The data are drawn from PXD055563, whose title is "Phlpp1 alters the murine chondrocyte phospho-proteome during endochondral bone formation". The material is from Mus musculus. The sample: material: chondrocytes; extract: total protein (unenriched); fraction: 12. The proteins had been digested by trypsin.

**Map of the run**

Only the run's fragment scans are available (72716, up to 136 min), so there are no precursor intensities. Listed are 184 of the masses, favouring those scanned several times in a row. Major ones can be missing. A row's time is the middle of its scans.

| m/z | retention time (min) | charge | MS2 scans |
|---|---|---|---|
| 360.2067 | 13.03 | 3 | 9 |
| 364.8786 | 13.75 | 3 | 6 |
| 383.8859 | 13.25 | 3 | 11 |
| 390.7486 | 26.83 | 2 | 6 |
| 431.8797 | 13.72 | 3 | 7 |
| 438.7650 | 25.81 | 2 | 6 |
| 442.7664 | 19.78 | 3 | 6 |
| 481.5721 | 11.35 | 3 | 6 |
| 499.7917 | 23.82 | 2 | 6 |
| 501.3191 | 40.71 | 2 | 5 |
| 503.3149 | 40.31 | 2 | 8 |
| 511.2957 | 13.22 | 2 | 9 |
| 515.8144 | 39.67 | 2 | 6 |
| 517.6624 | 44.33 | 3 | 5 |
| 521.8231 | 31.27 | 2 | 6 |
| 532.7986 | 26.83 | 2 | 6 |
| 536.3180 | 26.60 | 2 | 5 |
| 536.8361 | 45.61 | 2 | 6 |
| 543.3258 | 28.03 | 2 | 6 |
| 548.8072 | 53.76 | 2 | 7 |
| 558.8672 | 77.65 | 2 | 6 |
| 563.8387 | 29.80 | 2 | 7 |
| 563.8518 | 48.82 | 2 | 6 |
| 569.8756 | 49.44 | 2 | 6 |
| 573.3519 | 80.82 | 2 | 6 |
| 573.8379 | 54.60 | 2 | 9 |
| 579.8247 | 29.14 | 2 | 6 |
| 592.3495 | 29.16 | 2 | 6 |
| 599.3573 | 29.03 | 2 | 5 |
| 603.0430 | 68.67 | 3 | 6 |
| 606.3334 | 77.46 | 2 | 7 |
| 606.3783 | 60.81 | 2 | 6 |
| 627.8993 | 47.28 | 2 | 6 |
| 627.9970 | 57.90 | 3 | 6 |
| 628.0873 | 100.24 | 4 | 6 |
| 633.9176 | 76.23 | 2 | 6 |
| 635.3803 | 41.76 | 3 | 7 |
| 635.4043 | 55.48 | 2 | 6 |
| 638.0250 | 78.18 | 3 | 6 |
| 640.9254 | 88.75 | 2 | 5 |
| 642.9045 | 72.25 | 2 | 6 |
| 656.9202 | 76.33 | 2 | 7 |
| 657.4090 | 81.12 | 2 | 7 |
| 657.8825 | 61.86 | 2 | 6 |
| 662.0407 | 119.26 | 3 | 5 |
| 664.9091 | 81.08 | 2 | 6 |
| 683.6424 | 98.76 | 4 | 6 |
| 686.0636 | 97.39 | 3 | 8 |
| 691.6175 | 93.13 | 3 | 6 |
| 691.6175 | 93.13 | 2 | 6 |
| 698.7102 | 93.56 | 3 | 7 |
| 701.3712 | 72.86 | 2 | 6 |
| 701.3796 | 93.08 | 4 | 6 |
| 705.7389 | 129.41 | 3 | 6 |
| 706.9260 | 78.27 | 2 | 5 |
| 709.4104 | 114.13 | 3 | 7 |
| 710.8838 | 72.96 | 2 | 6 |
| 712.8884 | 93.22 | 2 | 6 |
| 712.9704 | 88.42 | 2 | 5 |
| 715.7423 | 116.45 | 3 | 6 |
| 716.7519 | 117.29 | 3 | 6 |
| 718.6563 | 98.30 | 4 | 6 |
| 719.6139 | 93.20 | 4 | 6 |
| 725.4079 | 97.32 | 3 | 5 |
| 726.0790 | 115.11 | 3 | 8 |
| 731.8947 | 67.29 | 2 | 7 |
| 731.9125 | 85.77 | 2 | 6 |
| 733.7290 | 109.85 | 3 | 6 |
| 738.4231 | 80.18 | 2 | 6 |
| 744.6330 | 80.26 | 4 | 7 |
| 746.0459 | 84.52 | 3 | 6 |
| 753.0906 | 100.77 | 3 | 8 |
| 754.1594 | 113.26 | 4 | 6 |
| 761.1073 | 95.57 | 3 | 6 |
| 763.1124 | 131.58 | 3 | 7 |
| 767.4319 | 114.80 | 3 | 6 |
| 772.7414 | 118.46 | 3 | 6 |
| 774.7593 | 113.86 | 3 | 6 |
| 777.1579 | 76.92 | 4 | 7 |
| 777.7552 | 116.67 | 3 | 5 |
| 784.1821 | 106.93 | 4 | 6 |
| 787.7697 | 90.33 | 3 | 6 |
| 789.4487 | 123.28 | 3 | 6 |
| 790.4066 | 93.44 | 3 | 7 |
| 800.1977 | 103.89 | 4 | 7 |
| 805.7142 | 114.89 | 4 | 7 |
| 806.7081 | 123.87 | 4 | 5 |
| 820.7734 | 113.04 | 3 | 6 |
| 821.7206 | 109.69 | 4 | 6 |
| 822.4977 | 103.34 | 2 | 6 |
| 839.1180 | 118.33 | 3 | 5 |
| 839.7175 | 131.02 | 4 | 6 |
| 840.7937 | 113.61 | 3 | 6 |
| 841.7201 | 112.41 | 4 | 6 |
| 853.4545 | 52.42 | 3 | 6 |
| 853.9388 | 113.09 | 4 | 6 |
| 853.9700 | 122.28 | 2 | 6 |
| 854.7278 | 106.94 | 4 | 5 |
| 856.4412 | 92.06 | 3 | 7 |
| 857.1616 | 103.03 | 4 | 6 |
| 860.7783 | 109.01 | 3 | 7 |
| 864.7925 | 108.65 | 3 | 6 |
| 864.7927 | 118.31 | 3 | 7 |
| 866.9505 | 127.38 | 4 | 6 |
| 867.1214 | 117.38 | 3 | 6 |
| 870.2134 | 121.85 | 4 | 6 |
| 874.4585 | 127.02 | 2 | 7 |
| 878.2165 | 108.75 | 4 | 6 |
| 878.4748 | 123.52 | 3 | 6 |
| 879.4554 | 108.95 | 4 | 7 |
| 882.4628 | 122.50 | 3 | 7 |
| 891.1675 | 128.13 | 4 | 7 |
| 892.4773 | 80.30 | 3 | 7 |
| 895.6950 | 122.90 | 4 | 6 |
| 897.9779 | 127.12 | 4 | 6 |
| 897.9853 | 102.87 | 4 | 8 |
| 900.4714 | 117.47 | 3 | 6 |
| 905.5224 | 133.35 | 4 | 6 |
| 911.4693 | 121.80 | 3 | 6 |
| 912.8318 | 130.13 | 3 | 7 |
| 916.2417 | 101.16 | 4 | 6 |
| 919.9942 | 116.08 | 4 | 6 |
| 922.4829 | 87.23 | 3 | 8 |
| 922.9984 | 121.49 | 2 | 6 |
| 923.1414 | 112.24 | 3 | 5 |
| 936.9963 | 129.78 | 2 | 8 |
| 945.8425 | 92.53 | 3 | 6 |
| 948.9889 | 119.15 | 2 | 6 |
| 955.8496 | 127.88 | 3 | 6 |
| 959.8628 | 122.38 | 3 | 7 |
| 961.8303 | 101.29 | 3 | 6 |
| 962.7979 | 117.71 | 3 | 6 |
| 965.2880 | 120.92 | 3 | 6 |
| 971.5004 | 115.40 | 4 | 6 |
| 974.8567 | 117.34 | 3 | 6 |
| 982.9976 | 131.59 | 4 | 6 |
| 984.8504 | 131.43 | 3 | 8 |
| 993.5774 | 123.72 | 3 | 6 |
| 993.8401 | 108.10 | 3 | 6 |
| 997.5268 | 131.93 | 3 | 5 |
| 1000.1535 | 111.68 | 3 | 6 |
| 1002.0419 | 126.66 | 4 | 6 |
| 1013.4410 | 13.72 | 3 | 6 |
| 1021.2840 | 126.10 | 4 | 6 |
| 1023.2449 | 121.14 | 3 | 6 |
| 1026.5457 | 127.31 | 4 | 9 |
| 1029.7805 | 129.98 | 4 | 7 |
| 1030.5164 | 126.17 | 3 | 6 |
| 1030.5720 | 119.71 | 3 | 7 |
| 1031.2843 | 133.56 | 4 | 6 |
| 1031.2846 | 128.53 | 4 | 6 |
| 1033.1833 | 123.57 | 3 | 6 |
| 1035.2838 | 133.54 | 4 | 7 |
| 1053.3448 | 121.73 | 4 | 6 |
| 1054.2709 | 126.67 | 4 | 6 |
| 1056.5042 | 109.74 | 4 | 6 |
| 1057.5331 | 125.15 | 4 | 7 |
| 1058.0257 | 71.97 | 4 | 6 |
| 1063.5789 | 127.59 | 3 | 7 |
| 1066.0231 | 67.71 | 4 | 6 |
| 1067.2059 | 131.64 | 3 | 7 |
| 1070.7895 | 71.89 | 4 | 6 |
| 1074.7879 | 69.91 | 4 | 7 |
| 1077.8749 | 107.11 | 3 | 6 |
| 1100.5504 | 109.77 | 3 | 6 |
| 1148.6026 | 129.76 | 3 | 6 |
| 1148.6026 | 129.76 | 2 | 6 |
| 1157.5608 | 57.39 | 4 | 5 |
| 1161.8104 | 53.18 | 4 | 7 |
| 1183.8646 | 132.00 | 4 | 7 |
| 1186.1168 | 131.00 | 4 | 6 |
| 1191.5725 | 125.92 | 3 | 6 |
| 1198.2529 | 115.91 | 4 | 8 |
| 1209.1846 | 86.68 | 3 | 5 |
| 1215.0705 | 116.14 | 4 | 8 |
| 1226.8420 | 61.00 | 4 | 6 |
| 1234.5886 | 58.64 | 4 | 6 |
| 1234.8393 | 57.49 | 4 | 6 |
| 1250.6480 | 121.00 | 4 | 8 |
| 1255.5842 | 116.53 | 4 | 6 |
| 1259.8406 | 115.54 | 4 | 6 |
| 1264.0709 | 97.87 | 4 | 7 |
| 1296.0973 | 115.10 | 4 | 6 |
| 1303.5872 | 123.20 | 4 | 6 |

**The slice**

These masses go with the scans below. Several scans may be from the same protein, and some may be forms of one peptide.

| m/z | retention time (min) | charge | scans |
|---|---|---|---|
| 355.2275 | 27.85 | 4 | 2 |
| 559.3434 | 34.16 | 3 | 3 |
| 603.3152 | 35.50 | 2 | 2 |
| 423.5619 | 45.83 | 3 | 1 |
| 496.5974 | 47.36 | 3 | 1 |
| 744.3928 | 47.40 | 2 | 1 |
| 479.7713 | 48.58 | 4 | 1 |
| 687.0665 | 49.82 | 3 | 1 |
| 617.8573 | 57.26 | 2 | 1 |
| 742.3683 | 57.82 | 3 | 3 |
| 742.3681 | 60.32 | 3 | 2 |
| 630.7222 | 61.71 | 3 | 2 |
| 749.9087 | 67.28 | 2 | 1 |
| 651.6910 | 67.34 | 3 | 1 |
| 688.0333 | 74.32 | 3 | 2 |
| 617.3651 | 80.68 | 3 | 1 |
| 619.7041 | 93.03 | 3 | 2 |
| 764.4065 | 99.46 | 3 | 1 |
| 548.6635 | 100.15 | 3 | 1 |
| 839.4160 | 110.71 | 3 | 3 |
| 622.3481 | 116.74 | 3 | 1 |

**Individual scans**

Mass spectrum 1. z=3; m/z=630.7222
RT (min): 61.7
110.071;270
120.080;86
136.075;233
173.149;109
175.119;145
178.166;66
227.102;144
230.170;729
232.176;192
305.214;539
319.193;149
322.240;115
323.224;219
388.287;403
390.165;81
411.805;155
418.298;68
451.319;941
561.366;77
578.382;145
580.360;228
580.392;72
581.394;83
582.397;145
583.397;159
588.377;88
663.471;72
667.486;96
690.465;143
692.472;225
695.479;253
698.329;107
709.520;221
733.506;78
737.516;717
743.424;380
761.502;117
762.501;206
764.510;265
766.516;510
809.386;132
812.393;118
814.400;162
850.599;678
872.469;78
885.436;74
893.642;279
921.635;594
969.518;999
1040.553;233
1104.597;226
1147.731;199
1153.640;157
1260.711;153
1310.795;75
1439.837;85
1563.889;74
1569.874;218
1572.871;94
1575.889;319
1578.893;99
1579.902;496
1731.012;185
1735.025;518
Fragment matches: y1+ +K(tmtpro) 451.319, y2+ +E 580.360, y3+ +Y 743.424, y4+ +E 872.469, y5+ +P 969.518, y6+ +A 1040.553, y7+ +L 1153.640, b1+ +(tmtpro)-K(tmtpro) 737.516, b2+ +L 850.599, b3+ +A 921.635, b5+ +PE 1147.731, b6+ +Y 1310.795, b7+ +E 1439.837, a1+ 709.520, a3+ 893.642, internal-PEY 390.165, imm. Y 136.075, whole tag 305.214
Ranking: {"(tmtpro)-K(tmtpro)LAPEYEK(tmtpro)": "99%"}
Protein: Protein disulfide-isomerase A4 (Pdia4, P08003)

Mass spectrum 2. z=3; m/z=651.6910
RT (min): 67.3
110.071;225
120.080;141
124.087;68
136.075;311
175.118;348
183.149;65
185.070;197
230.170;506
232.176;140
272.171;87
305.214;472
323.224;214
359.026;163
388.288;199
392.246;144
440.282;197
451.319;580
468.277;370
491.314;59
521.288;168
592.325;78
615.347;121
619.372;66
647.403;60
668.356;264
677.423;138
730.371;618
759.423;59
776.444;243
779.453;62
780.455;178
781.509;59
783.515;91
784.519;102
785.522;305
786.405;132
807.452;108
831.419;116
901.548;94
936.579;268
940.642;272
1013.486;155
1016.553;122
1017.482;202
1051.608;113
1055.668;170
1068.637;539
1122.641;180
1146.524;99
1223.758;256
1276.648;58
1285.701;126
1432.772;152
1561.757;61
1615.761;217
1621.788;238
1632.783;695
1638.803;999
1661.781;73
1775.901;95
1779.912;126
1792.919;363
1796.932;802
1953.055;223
Fragment matches: y1+ +R 175.118, y5+ 936.579, y6+ +D 1051.608, y7+ +A 1122.641, y8+ +Y 1285.701, y9+ +F 1432.772, b1+ +(tmtpro)-S 392.246, b2+ +E 521.288, b3+ +F 668.356, b4+ +Y 831.419, b6+ +AD 1017.482, b7+ +E 1146.524, y3-NH3+ 677.423, precursor+ 1953.055, imm. F 120.080, imm. Y 136.075, whole tag 305.214
Ranking: {"(tmtpro)-SEFYADEISK(tmtpro)R": "99%"}
Protein: Acyl-coenzyme A thioesterase 1 (Acot1, O55137) (or a close relative)

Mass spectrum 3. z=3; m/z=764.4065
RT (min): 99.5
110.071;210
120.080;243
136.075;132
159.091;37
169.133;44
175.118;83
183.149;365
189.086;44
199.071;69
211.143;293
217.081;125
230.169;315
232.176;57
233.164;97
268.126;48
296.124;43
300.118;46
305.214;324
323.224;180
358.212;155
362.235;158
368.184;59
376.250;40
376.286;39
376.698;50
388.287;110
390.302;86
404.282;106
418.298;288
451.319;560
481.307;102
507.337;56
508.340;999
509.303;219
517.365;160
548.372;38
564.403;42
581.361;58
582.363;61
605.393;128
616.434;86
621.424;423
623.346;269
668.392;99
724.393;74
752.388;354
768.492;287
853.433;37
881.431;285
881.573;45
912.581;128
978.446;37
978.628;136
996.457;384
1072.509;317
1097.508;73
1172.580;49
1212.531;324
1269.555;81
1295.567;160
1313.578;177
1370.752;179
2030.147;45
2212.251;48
Fragment matches: y1+ +K(tmtpro) 451.319, y2+ +G 508.340, y3+ +I 621.424, y4+ +F 768.492, y5+ +L 881.573, y6+ +P 978.628, b1+ +(tmtpro)-G 362.235, b2+ +F 509.303, b3+ +N 623.346, b4+ +E 752.388, b5+ +E 881.431, b6+ +D 996.457, b7+ +T 1097.508, b8+ +D 1212.531, b9+ +T 1313.578, b6-H2O+ 978.446, b9-H2O+ 1295.567, a2+ 481.307, a4+ 724.393, a5+ 853.433, internal-PL-CO 183.149, internal-DT-CO 189.086, internal-DT-H2O 199.071, internal-PL 211.143, internal-DT 217.081, internal-PLF 358.212, imm. F 120.080, whole tag 305.214
Ranking: {"(tmtpro)-GFNEEDTDTPLFIGK(tmtpro)": "99%"}
Protein: Structural maintenance of chromosomes flexible hinge domain-containing protein 1 (Smchd1, Q6P5D8)

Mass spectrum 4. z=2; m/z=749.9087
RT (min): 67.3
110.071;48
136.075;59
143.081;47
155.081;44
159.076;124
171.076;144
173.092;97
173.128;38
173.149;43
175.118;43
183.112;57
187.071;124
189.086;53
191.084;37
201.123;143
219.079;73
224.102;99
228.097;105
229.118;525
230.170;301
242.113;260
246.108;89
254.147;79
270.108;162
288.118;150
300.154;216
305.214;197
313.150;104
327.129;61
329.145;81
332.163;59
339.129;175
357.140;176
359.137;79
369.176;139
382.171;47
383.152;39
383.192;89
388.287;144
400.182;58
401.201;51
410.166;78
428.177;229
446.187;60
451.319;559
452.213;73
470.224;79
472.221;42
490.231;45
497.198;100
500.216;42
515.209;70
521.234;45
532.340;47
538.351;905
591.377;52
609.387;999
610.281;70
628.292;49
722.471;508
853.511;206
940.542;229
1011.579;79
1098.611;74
Fragment matches: y1+ +K(tmtpro) 451.319, y2+ +S 538.351, y3+ +A 609.387, y4+ +L 722.471, y5+ +M 853.511, y6+ +S 940.542, y7+ +A 1011.579, y8+ +S 1098.611, b2+ +ID 229.118, b3+ +A 300.154, b4+ +T 401.201, y3-H2O+ 591.377, b4-H2O+ 383.192, b5-H2O+ 470.224, b7-H2O+ 628.292, a2+ 201.123, internal-AT-H2O 155.081, internal-SA 159.076, internal-TS-H2O 171.076, internal-AT 173.092, internal-DA 187.071, internal-TS 189.086, internal-SM-CO 191.084, internal-SM 219.079, internal-SAS-H2O 228.097, internal-SAS 246.108, internal-DAT-H2O 270.108, internal-DAT 288.118, internal-SML 332.163, whole tag 305.214
Ranking: {"IDATSASMLASK(tmtpro)": "99%"}
Protein: Protein disulfide-isomerase A4 (Pdia4, P08003)

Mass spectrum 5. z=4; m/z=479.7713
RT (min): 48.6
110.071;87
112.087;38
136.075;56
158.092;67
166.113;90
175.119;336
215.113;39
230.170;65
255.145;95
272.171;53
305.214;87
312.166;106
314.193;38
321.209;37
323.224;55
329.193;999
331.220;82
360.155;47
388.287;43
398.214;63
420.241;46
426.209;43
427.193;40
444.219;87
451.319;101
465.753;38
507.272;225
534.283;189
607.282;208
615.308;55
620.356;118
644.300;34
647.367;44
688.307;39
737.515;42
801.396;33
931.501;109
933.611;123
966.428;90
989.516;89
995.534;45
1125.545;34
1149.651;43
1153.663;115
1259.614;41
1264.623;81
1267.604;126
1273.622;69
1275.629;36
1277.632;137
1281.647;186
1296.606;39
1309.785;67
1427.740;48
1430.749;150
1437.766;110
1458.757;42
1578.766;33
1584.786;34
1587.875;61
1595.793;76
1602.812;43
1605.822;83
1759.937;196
Fragment matches: y1+ +R 175.119, y2+ +P 272.171, y3+ +G 329.193, y4+ +N(deam) 444.219, y5+ +Y 607.282, y8+ +PFD 966.428, b1+ +(tmtpro)-K(tmtpro) 737.515, b6+ 1309.785, b8+ +YN(deam) 1587.875, y1-NH3+ 158.092, y2-NH3+ 255.145, y3-NH3+ 312.166, y4-H2O+ 426.209, y4-NH3+ 427.193, b3-NH3+ 933.611, internal-PFD 360.155, imm. R-NH3 112.087, imm. Y 136.075, whole tag 305.214
Ranking: {"(tmtpro)-K(tmtpro)GRPFDYN(deam)GPR": "99%"}
Protein: Protein disulfide-isomerase A4 (Pdia4, P08003)

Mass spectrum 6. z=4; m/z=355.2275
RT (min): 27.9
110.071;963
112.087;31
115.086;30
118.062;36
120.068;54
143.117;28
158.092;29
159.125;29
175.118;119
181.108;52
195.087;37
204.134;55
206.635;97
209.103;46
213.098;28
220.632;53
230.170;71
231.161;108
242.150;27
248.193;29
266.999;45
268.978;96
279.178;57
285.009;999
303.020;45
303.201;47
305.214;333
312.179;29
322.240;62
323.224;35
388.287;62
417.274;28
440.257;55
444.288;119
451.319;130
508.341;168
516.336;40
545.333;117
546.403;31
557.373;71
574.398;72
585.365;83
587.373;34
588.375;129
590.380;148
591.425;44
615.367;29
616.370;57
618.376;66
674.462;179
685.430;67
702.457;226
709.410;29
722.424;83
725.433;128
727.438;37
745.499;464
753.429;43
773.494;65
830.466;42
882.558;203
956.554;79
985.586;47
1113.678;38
Fragment matches: y1+ +K(tmtpro) 451.319, y2+ +G 508.341, b1++ +(tmtpro)-R 231.161, b2+ +L 574.398, b3+ +Q 702.457, b4+ +A 773.494, b2-NH3+ 557.373, b3-NH3+ 685.430, a2+ 546.403, a3+ 674.462, a4+ 745.499, imm. H 110.071, imm. R-NH3 112.087, whole tag 305.214
Ranking: {"(tmtpro)-RLQAHGK(tmtpro)": "99%"}
Protein: Acyl-coenzyme A thioesterase 1 (Acot1, O55137) (or a close relative)

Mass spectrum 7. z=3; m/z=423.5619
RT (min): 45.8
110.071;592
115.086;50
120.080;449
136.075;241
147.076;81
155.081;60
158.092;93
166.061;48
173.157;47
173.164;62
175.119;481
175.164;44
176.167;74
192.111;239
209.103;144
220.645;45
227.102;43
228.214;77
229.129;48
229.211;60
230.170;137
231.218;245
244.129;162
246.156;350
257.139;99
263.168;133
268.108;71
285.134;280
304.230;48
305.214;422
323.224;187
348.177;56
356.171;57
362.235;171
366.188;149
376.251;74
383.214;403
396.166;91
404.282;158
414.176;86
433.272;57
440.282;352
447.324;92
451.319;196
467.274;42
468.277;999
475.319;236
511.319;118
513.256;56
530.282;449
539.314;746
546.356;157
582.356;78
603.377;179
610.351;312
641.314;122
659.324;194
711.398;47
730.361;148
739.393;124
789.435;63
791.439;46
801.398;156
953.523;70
Fragment matches: y1+ +R 175.119, y2+ +A 246.156, y3+ +H 383.214, y3++ 192.111, y4+ +F 530.282, y5+ +E 659.324, y6+ +A 730.361, y7+ +A 801.398, b1+ +(tmtpro)-Y 468.277, b2+ +A 539.314, b3+ +A 610.351, b4+ +E 739.393, y1-NH3+ 158.092, y2-NH3+ 229.129, y3-NH3+ 366.188, y4-NH3+ 513.256, y5-H2O+ 641.314, a1+ 440.282, a2+ 511.319, a3+ 582.356, a4+ 711.398, internal-HA 209.103, internal-FH-CO 257.139, internal-FH 285.134, internal-FHA 356.171, internal-EFH-H2O 396.166, internal-EFH 414.176, imm. H 110.071, imm. F 120.080, imm. Y 136.075, whole tag 305.214
Ranking: {"(tmtpro)-YAAEFHAR": "99%"}
Protein: Target of EGR1 protein 1 (Toe1, Q9D2E2)

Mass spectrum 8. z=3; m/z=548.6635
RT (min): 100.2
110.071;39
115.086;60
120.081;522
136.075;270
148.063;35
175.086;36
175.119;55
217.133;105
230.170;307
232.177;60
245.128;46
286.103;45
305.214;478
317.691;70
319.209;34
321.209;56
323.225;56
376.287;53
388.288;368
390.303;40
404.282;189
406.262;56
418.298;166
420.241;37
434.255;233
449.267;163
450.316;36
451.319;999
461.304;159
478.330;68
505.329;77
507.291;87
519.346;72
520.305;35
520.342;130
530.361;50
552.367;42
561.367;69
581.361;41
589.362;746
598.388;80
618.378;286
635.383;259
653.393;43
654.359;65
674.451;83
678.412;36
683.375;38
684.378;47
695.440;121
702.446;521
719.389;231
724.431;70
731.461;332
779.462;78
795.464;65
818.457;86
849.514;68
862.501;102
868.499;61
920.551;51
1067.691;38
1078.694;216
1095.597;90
Fragment matches: y1+ +K(tmtpro) 451.319, y2+ +W(ox) 653.393, y3+ +A 724.431, y4+ +A 795.464, b1+ +(tmtpro)-V 404.282, b2+ +G 461.304, b3+ +Q 589.362, b4+ +I 702.446, b5+ +F 849.514, b6+ +A 920.551, y2-H2O+ 635.383, a1+ 376.287, a3+ 561.367, a4+ 674.451, imm. F 120.081, whole tag 305.214
Ranking: {"(tmtpro)-VGQIFAAW(ox)K(tmtpro)": "70%"}
Protein: Hyaluronan and proteoglycan link protein 1 (Hapln1, Q9QUP5) (or a close relative), if the peptide is right

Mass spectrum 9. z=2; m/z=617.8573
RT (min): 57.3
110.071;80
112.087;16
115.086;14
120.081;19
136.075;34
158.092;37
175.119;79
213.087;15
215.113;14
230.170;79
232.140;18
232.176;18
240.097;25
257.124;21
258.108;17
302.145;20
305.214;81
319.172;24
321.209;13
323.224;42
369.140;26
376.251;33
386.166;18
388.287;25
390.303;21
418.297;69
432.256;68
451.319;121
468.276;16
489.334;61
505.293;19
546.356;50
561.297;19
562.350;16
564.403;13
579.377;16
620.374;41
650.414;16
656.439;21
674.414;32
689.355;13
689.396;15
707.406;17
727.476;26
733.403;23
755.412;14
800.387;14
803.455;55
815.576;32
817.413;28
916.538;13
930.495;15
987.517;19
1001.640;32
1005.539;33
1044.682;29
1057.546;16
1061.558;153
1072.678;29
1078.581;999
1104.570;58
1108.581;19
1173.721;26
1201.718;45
Fragment matches: y1+ +R 175.119, y2+ +G 232.140, y3+ +S 319.172, y4+ +L 432.256, y5+ +E 561.297, y6+ +Q 689.355, y7+ +Q 817.413, b1+ +(tmtpro)-L 418.297, b2+ +Q 546.356, b3+ +Q 674.414, b4+ +E 803.455, b5+ +L 916.538, y1-NH3+ 158.092, y2-NH3+ 215.113, y3-NH3+ 302.145, y7-NH3+ 800.387, a1+ 390.303, imm. R-NH3 112.087, whole tag 305.214
Ranking: {"(tmtpro)-LQQELSGR": "99%"}
Protein: RUN and FYVE domain-containing protein 1 (Rufy1, Q8BIJ7)

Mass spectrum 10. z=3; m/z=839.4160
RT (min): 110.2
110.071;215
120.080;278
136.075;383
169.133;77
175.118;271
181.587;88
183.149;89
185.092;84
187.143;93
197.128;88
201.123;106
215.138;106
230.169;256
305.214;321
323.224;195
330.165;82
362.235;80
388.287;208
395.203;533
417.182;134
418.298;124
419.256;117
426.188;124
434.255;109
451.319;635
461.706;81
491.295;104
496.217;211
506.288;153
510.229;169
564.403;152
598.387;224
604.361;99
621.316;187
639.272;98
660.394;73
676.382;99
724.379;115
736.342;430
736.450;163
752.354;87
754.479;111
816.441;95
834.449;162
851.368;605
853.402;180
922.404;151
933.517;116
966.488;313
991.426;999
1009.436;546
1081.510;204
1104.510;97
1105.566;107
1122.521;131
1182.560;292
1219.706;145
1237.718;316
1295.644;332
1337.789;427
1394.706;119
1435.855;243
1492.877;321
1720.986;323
Fragment matches: y1+ +R 175.118, y3+ +YG 395.203, y4+ +D 510.229, y5+ +E 639.272, y6+ +L 752.354, y7+ +T 853.402, y8+ +L 966.488, y9+ +D 1081.510, y10+ +T 1182.560, y11+ +I 1295.644, y12+ +V 1394.706, b1+ +(tmtpro)-G 362.235, b2+ +G 419.256, b3+ +S 506.288, b4+ +D 621.316, b5+ +N(deam) 736.342, b6+ +D 851.368, b7+ +A 922.404, b8+ +S 1009.436, b9+ +L 1122.521, b8-H2O+ 991.426, b9-H2O+ 1104.510, internal-IT-CO 187.143, internal-IT-H2O 197.128, internal-SL 201.123, internal-IT 215.138, internal-ITD 330.165, imm. Y 136.075, whole tag 305.214
Ranking: {"(tmtpro)-GGSDN(deam)DASLVITDLTLEDYGR": "99%"}
Protein: Hyaluronan and proteoglycan link protein 1 (Hapln1, Q9QUP5)

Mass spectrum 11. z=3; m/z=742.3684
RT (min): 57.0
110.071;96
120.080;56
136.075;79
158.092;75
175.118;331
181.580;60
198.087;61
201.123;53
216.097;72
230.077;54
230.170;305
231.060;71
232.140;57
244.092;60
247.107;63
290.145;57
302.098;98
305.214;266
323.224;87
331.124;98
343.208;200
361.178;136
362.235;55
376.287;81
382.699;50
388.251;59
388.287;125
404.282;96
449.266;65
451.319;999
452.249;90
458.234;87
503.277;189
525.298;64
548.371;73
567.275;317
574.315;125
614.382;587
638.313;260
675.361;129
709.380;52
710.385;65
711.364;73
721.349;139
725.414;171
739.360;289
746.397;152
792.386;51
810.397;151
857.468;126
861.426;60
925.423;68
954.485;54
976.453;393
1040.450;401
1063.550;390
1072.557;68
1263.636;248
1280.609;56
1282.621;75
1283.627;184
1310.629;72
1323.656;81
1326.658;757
Fragment matches: y1+ +K(tmtpro) 451.319, y2+ +Y 614.382, y4+ +DQ 857.468, y6+ +TN 1072.557, b1+ +(tmtpro)-M(ox) 452.249, b2+ +D 567.275, b3+ +A 638.313, b4+ +T 739.360, b5+ +A 810.397, b6+ +N(deam) 925.423, b7+ +D 1040.450, y3-NH3+ 725.414, y5-NH3+ 954.485, b2-CH4SO+ 503.277, b3-CH4SO+ 574.315, b4-CH4SO+ 675.361, b4-H2O+ 721.349, b5-CH4SO+ 746.397, b5-H2O+ 792.386, b6-CH4SO+ 861.426, b7-CH4SO+ 976.453, a4+ 711.364, internal-TN-H2O 198.087, internal-TN 216.097, internal-ND 230.077, internal-N(deam)D 231.060, internal-DQ 244.092, internal-AN(deam)D 302.098, internal-TND 331.124, imm. Y 136.075, whole tag 305.214
Ranking: {"(tmtpro)-M(ox)DATAN(deam)DITNDQYK(tmtpro)": "99%"}
Protein: Protein disulfide-isomerase A4 (Pdia4, P08003)

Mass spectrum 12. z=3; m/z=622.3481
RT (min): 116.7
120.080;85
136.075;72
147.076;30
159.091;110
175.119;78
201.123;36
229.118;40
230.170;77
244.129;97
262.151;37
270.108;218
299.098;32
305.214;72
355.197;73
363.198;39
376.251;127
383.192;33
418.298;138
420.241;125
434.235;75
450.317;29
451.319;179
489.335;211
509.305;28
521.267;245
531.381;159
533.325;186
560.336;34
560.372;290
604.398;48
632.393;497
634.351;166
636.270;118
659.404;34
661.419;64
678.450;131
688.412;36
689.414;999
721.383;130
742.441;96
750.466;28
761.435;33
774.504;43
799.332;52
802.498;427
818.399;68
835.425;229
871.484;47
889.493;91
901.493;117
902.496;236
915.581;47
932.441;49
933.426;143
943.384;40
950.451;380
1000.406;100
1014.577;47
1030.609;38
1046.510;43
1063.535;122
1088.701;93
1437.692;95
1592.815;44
Fragment matches: y1+ +R 175.119, y2+ +S 262.151, y3+ +T 363.198, y4+ +A 434.235, y5+ +S 521.267, y6+ +L 634.351, y7+ +S 721.383, y8+ +N 835.425, y9+ +D 950.451, y10+ +I 1063.535, b1+ +(tmtpro)-A 376.251, b2+ +L 489.335, b3+ +A 560.372, b4+ +E 689.414, b5+ +L 802.498, b6+ +I 915.581, b7+ +D 1030.609, y8-NH3+ 818.399, y9-H2O+ 932.441, y9-NH3+ 933.426, y10-NH3+ 1046.510, a4+ 661.419, a5+ 774.504, internal-SL 201.123, internal-ID 229.118, whole tag 305.214
Ranking: {"(tmtpro)-ALAELIDNSLSATSR": "99%"}
Protein: Structural maintenance of chromosomes flexible hinge domain-containing protein 1 (Smchd1, Q6P5D8)

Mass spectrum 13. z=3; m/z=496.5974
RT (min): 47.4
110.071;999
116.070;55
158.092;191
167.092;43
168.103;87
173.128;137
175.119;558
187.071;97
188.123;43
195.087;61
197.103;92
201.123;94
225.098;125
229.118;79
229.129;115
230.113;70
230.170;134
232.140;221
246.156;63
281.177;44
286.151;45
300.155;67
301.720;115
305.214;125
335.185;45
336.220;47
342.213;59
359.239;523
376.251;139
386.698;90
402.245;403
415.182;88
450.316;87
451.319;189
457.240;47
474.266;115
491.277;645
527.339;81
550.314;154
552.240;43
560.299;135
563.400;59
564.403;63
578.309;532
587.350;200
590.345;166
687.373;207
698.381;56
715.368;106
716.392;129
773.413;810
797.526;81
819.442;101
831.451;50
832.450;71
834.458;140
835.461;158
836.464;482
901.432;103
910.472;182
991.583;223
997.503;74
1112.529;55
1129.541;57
Fragment matches: y1+ +R 175.119, y2+ +A 246.156, y3+ +L 359.239, y4+ +D 474.266, y5+ +L 587.350, y6+ +E 716.392, y7+ +G 773.413, y8+ +H 910.472, y9+ +S 997.503, y10+ +D 1112.529, b1+ +(tmtpro)-A 376.251, b2+ +D 491.277, b3+ +S 578.309, b4+ +H 715.368, b5++ +G 386.698, b6+ +E 901.432, b8+ +LD 1129.541, y1-NH3+ 158.092, y2-NH3+ 229.129, y3-NH3+ 342.213, y4-NH3+ 457.240, y6-H2O+ 698.381, b3-H2O+ 560.299, a3+ 550.314, a4+ 687.373, internal-HG-CO 167.092, internal-GE 187.071, internal-HG 195.087, internal-SH-CO 197.103, internal-LD-CO 201.123, internal-SH 225.098, internal-LD 229.118, internal-GEL 300.155, internal-GELD 415.182, imm. H 110.071, whole tag 305.214
Ranking: {"(tmtpro)-ADSHGELDLAR": "99%"}
Protein: Acyl-coenzyme A thioesterase 1 (Acot1, O55137) (or a close relative)

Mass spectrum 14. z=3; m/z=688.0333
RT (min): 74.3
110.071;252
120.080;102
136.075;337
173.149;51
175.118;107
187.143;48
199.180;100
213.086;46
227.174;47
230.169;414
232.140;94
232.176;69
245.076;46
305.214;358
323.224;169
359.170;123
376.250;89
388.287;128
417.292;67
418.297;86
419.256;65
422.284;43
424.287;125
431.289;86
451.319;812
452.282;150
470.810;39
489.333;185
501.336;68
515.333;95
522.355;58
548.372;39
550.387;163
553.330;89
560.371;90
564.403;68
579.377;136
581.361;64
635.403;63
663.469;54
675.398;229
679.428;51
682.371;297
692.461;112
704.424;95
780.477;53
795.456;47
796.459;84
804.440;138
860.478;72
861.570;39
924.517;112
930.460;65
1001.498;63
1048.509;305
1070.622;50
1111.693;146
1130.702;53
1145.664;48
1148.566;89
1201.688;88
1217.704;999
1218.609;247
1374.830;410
Fragment matches: y1+ +K(tmtpro) 451.319, y2+ +V 550.387, y3+ +E 679.428, y4+ +T 780.477, b1+ +(tmtpro)-A 376.250, b2+ +I 489.333, b3+ +A 560.371, b4+ +D 675.398, b5+ +E 804.440, b7+ +ED 1048.509, imm. Y 136.075, whole tag 305.214
Ranking: {"(tmtpro)-AIADEEDYATEVK(tmtpro)": "99%"}
Protein: Protein disulfide-isomerase A4 (Pdia4, P08003)

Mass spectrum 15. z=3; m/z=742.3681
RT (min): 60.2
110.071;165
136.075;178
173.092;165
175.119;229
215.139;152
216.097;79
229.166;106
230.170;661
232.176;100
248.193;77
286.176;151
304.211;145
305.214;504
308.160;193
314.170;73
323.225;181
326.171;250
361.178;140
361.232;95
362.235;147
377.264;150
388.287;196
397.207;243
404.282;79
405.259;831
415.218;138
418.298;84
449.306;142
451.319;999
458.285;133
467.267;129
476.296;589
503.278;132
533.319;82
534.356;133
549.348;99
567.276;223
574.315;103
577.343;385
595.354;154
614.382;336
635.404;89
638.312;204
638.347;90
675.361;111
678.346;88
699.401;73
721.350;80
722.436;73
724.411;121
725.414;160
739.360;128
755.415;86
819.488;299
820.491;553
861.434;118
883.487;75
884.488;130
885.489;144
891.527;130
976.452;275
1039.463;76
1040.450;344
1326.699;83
Same precursor as scan 11, but 3 min later. The peaks in common include scan 11's b2+, b3+, b4+, b7+, y1+ and y2+.
Fragment matches: y1+ +K(tmtpro) 451.319, y2+ +Y 614.382, b2+ +(tmtpro)-M(ox)D 567.276, b3+ +A 638.312, b4+ +T 739.360, b7+ +AN(deam)D 1040.450, y3-NH3+ 725.414, b2-CH4SO+ 503.278, b3-CH4SO+ 574.315, b4-CH4SO+ 675.361, b4-H2O+ 721.350, b7-CH4SO+ 976.452, imm. Y 136.075, whole tag 305.214
Ranking: {"(tmtpro)-M(ox)DATAN(deam)DITNDQYK(tmtpro)": "55%", "(tmtpro)-M(ox)DATANDITN(deam)DQYK(tmtpro)": "20%"}
The peaks do not settle the modification site.
Protein: Protein disulfide-isomerase A4 (Pdia4, P08003), if the peptide is right

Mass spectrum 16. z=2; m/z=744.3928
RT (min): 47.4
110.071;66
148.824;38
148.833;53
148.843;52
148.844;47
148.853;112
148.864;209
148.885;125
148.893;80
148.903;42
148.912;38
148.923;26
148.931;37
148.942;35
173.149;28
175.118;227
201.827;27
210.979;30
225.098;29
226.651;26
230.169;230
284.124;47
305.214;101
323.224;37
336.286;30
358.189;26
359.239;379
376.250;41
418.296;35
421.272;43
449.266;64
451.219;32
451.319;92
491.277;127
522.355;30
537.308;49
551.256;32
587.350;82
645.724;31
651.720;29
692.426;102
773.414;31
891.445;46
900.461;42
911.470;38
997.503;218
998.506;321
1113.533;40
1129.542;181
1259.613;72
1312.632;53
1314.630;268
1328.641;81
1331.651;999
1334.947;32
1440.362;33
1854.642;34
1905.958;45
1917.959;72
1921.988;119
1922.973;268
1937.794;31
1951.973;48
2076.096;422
The same neutral mass as scan 13, at another charge and at about the same time. Shared peaks include scan 13's b1+, b2+, b8+, y1+, y3+, y5+, y7+ and y9+.
Fragment matches: y1+ +R 175.118, y3+ +LA 359.239, y5+ +LD 587.350, y7+ +GE 773.414, y9+ +SH 997.503, b1+ +(tmtpro)-A 376.250, b2+ +D 491.277, b6++ 451.219, b8+ +LD 1129.542, imm. H 110.071, whole tag 305.214
Ranking: {"(tmtpro)-ADSHGELDLAR": "98%"}
Protein: Acyl-coenzyme A thioesterase 1 (Acot1, O55137) (or a close relative)

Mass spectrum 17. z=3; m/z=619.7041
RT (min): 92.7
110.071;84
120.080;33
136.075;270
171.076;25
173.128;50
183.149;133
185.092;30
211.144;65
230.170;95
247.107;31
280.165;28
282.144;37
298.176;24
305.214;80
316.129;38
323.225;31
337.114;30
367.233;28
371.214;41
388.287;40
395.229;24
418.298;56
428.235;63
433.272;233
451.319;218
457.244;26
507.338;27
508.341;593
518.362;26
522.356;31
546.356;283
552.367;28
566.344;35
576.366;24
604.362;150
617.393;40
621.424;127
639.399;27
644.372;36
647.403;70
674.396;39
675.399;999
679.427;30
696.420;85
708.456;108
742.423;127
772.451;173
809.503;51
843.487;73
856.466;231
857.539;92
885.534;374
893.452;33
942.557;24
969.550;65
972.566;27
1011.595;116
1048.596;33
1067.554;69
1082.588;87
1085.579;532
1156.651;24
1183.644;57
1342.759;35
Fragment matches: y1+ +K(tmtpro) 451.319, y2+ +G 508.341, y3+ +L 621.424, y4+ +S 708.456, y5+ +T 809.503, y6+ +Y 972.566, b1+ +(tmtpro)-Q 433.272, b2+ +L 546.356, b3+ +E 675.399, b4+ +P 772.451, b5+ +I 885.534, b6+ +Y 1048.596, a2+ 518.362, a3+ 647.403, a5+ 857.539, internal-PI-CO 183.149, internal-PI 211.144, imm. Y 136.075, whole tag 305.214
Ranking: {"(tmtpro)-QLEPIYTSLGK(tmtpro)": "99%"}
Protein: Protein disulfide-isomerase A4 (Pdia4, P08003)

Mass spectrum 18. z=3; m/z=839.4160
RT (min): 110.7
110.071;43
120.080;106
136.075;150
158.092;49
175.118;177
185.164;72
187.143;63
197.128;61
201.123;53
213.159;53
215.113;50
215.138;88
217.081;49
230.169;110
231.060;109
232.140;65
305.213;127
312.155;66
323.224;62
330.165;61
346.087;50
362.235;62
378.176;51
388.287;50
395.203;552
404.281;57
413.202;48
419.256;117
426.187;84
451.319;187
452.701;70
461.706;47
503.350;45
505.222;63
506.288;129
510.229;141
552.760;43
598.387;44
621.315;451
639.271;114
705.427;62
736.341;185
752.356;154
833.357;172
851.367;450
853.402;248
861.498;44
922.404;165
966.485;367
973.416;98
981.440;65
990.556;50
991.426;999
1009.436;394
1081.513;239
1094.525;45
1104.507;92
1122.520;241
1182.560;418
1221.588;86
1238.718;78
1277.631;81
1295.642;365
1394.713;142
Same precursor as scan 10. Recurring here: that scan's y5+, y6+, y7+, y8+, y9+, y10+, y11+ and y12+.
Fragment matches: y1+ +R 175.118, y2+ +G 232.140, y3+ +Y 395.203, y4+ +D 510.229, y5+ +E 639.271, y6+ +L 752.356, y7+ +T 853.402, y8+ +L 966.485, y9+ +D 1081.513, y10+ +T 1182.560, y11+ +I 1295.642, y12+ +V 1394.713, b1+ +(tmtpro)-G 362.235, b2+ +G 419.256, b3+ +S 506.288, b4+ +D 621.315, b5+ +N(deam) 736.341, b6+ +D 851.367, b7+ +A 922.404, b8+ +S 1009.436, b9+ +L 1122.520, b10+ +V 1221.588, y1-NH3+ 158.092, y2-NH3+ 215.113, y3-NH3+ 378.176, y11-H2O+ 1277.631, b6-H2O+ 833.357, b8-H2O+ 991.426, b9-H2O+ 1104.507, a8+ 981.440, a9+ 1094.525, internal-LV-CO 185.164, internal-IT-CO 187.143, internal-IT-H2O 197.128, internal-SL 201.123, internal-LV 213.159, internal-IT 215.138, internal-TD 217.081, internal-DN(deam) 231.060, internal-ITD-H2O 312.155, internal-ITD 330.165, internal-DN(deam)D 346.087, imm. Y 136.075, whole tag 305.213
Ranking: {"(tmtpro)-GGSDN(deam)DASLVITDLTLEDYGR": "99%"}
Protein: Hyaluronan and proteoglycan link protein 1 (Hapln1, Q9QUP5)

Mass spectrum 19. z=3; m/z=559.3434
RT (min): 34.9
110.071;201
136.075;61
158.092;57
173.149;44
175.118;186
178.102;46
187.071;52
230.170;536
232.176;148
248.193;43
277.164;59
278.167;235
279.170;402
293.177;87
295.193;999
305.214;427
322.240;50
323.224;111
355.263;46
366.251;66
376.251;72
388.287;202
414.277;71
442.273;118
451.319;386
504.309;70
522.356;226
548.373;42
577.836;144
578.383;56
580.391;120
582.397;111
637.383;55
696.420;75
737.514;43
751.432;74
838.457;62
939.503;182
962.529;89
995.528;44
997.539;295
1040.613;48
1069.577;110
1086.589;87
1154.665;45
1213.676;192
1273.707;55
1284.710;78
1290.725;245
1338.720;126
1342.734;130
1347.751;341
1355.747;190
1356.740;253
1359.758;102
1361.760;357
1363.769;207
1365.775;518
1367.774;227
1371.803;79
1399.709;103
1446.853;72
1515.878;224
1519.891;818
Fragment matches: y1+ +K(tmtpro) 451.319, y2+ +A 522.356, y3+ +D 637.383, y4+ +N 751.432, y5+ +S 838.457, y6+ +T 939.503, b1+ +(tmtpro)-K(tmtpro) 737.514, b5+ 1154.665, b5++ 577.836, whole tag 305.214
Ranking: {"(tmtpro)-K(tmtpro)TSNDAK(tmtpro)": "90%"}
Protein: Protein disulfide-isomerase A4 (Pdia4, P08003)

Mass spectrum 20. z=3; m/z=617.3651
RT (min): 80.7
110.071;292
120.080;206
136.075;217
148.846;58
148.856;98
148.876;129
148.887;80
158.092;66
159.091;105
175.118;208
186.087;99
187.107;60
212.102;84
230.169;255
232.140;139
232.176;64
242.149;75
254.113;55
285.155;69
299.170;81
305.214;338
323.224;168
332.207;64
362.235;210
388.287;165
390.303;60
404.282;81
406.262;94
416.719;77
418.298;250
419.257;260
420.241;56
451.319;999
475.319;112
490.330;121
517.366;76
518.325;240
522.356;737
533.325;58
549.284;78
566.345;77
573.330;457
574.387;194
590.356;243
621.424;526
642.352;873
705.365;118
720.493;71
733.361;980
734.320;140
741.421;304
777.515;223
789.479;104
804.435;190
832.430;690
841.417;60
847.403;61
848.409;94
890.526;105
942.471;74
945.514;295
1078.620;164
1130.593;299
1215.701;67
Fragment matches: y1+ +K(tmtpro) 451.319, y2+ +A 522.356, y3+ +V 621.424, y4+ +V 720.493, y5+ +G 777.515, b1+ +(tmtpro)-G 362.235, b3+ +PN 573.330, b4+ +C(cam) 733.361, b5+ +V 832.430, b6+ +I 945.514, b8+ +QG 1130.593, a4+ 705.365, a5+ 804.435, internal-QG-CO 158.092, internal-QG 186.087, internal-PN 212.102, internal-IQ 242.149, internal-QGV 285.155, internal-IQG 299.170, whole tag 305.214
Ranking: {"(tmtpro)-GPNC(cam)VIQGVVAK(tmtpro)": "99%"}
Protein: Structural maintenance of chromosomes flexible hinge domain-containing protein 1 (Smchd1, Q6P5D8)
Likely interfering peptide: (tmtpro)-LGVTNTIISHYDGR/3 at m/z 617.34, with y1+ 175.118, y2+ 232.140, b2+ 475.319, b3+ 574.387, y6+ 734.320, b5+ 789.479, y7+ 847.403, b6+ 890.526

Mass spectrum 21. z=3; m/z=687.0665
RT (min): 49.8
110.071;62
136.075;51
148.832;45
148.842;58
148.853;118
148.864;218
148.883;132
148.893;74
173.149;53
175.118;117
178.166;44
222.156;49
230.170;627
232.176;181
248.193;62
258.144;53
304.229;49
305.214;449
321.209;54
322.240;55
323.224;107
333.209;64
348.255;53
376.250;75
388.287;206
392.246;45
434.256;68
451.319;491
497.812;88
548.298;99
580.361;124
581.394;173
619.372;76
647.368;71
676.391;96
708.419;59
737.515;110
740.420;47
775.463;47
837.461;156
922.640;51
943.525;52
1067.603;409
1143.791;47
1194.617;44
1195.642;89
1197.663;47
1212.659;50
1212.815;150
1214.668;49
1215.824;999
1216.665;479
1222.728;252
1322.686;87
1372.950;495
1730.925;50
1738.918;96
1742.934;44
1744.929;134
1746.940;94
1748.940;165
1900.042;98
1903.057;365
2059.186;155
Fragment matches: y1+ +K(tmtpro) 451.319, y2+ +E 580.361, y3+ +Q 708.419, y4+ +E 837.461, y7+ +ELD 1194.617, y8+ +Q 1322.686, b1+ +(tmtpro)-K(tmtpro) 737.515, b3++ +QE 497.812, b5+ +LD 1222.728, b6++ +E 676.391, b7++ +Q 740.420, precursor+ 2059.186, whole tag 305.214
Ranking: {"(tmtpro)-K(tmtpro)QELDEQEK(tmtpro)": "99%"}
Protein: Structural maintenance of chromosomes flexible hinge domain-containing protein 1 (Smchd1, Q6P5D8)

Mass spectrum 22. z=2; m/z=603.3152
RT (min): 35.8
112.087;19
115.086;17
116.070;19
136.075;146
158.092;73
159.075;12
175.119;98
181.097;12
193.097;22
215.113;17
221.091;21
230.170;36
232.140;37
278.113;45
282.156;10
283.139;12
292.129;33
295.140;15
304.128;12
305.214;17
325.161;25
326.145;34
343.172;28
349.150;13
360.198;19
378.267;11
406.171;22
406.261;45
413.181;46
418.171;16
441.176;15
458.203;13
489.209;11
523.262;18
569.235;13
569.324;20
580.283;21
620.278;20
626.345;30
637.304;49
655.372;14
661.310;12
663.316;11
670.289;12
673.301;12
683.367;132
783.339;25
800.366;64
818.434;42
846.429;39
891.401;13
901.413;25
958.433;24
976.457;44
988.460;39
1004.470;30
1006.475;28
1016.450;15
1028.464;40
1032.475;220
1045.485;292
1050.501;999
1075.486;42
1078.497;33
Fragment matches: y1+ +R 175.119, y2+ +G 232.140, y3+ +Q 360.198, y4+ +Y 523.262, y5+ +G 580.283, y6+ +G 637.304, y7+ +Y 800.366, b1+ +(tmtpro)-T 406.261, b2+ +Y 569.324, b3+ +G 626.345, b4+ +G 683.367, b5+ +Y 846.429, y1-NH3+ 158.092, y2-NH3+ 215.113, y3-NH3+ 343.172, y6-NH3+ 620.278, y7-NH3+ 783.339, a1+ 378.267, a4+ 655.372, a5+ 818.434, internal-YGG 278.113, internal-GYQ 349.150, internal-GGYQ 406.171, internal-YGGY 441.176, imm. R-NH3 112.087, imm. Y 136.075, whole tag 305.214
Ranking: {"(tmtpro)-TYGGYQGR": "99%"}
Protein: Hyaluronan and proteoglycan link protein 1 (Hapln1, Q9QUP5)

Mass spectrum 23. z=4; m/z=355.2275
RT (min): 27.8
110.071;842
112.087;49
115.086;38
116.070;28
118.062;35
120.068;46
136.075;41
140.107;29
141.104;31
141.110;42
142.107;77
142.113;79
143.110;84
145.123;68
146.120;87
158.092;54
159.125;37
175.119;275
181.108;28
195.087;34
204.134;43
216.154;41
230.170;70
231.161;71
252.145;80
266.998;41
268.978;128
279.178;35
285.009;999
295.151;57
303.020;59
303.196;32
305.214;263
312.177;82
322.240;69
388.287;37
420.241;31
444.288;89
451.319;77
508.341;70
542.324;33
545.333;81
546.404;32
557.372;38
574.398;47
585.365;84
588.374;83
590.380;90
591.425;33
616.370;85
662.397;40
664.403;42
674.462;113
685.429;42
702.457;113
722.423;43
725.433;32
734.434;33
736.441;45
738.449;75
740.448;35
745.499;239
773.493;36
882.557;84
Same precursor as scan 6 and at about the same time. The peaks in common include scan 6's b1++, b2+, b3+, b4+, y1+ and y2+.
Fragment matches: y1+ +K(tmtpro) 451.319, y2+ +G 508.341, b1++ +(tmtpro)-R 231.161, b2+ +L 574.398, b3+ +Q 702.457, b4+ +A 773.493, b2-NH3+ 557.372, b3-NH3+ 685.429, a2+ 546.404, a3+ 674.462, a4+ 745.499, imm. H 110.071, imm. R-NH3 112.087, whole tag 305.214
Ranking: {"(tmtpro)-RLQAHGK(tmtpro)": "99%"}
Protein: Acyl-coenzyme A thioesterase 1 (Acot1, O55137) (or a close relative)

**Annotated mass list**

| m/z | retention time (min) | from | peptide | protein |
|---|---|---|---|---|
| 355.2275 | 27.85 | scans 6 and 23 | (tmtpro)-RLQAHGK(tmtpro) | Acot1 (or a close relative) |
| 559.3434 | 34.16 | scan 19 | (tmtpro)-K(tmtpro)TSNDAK(tmtpro) | Pdia4 |
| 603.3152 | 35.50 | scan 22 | (tmtpro)-TYGGYQGR | Hapln1 |
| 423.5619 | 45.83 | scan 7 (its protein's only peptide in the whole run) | (tmtpro)-YAAEFHAR | Toe1 (rests on one peptide) |
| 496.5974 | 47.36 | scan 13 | (tmtpro)-ADSHGELDLAR | Acot1 (or a close relative) |
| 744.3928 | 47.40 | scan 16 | (tmtpro)-ADSHGELDLAR | Acot1 (or a close relative) |
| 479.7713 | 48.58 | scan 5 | (tmtpro)-K(tmtpro)GRPFDYN(deam)GPR | Pdia4 |
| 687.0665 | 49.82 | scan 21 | (tmtpro)-K(tmtpro)QELDEQEK(tmtpro) | Smchd1 |
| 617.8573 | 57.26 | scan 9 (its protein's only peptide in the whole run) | (tmtpro)-LQQELSGR | Rufy1 (rests on one peptide) |
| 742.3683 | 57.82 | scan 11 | (tmtpro)-M(ox)DATAN(deam)DITNDQYK(tmtpro) | Pdia4 |
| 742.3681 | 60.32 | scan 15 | (tmtpro)-M(ox)DATAN(deam)DITNDQYK(tmtpro) (uncertain) | Pdia4, if the peptide is right |
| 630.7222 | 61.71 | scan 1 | (tmtpro)-K(tmtpro)LAPEYEK(tmtpro) | Pdia4 |
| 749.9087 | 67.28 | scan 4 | IDATSASMLASK(tmtpro) | Pdia4 |
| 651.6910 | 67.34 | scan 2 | (tmtpro)-SEFYADEISK(tmtpro)R | Acot1 (or a close relative) |
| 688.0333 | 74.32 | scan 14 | (tmtpro)-AIADEEDYATEVK(tmtpro) | Pdia4 |
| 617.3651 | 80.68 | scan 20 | (tmtpro)-GPNC(cam)VIQGVVAK(tmtpro) | Smchd1 |
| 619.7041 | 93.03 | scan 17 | (tmtpro)-QLEPIYTSLGK(tmtpro) | Pdia4 |
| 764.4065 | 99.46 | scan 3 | (tmtpro)-GFNEEDTDTPLFIGK(tmtpro) | Smchd1 |
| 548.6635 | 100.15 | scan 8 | (tmtpro)-VGQIFAAW(ox)K(tmtpro) (uncertain) | Hapln1 (or a close relative), if the peptide is right |
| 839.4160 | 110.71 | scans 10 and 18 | (tmtpro)-GGSDN(deam)DASLVITDLTLEDYGR | Hapln1 |
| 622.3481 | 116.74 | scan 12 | (tmtpro)-ALAELIDNSLSATSR | Smchd1 |

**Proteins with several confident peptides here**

- Scans 1, 4, 5, 11, 14, 17 and 19: 7 peptides of Protein disulfide-isomerase A4 (Pdia4, P08003). These scans cover residues 113-124, 204-211, 253-263, 394-400, 444-456, 553-563 and 576-589 of its 638 residues. Scan 15 may belong here too.
- Scans 2, 6, 13, 16 and 23: 3 peptides of Acyl-coenzyme A thioesterase 1 (Acot1, O55137). These scans cover residues 54-64 and 329-345 of its 419 residues. Each could also come from a close relative.
- Scans 3, 12, 20 and 21: 4 peptides of Structural maintenance of chromosomes flexible hinge domain-containing protein 1 (Smchd1, Q6P5D8). These scans cover residues 144-158, 880-891, 1544-1558 and 1943-1951 of its 2007 residues.
- Scans 10, 18 and 22: 2 peptides of Hyaluronan and proteoglycan link protein 1 (Hapln1, Q9QUP5). These scans cover residues 106-113 and 118-138 of its 356 residues. Scan 8 may belong here too.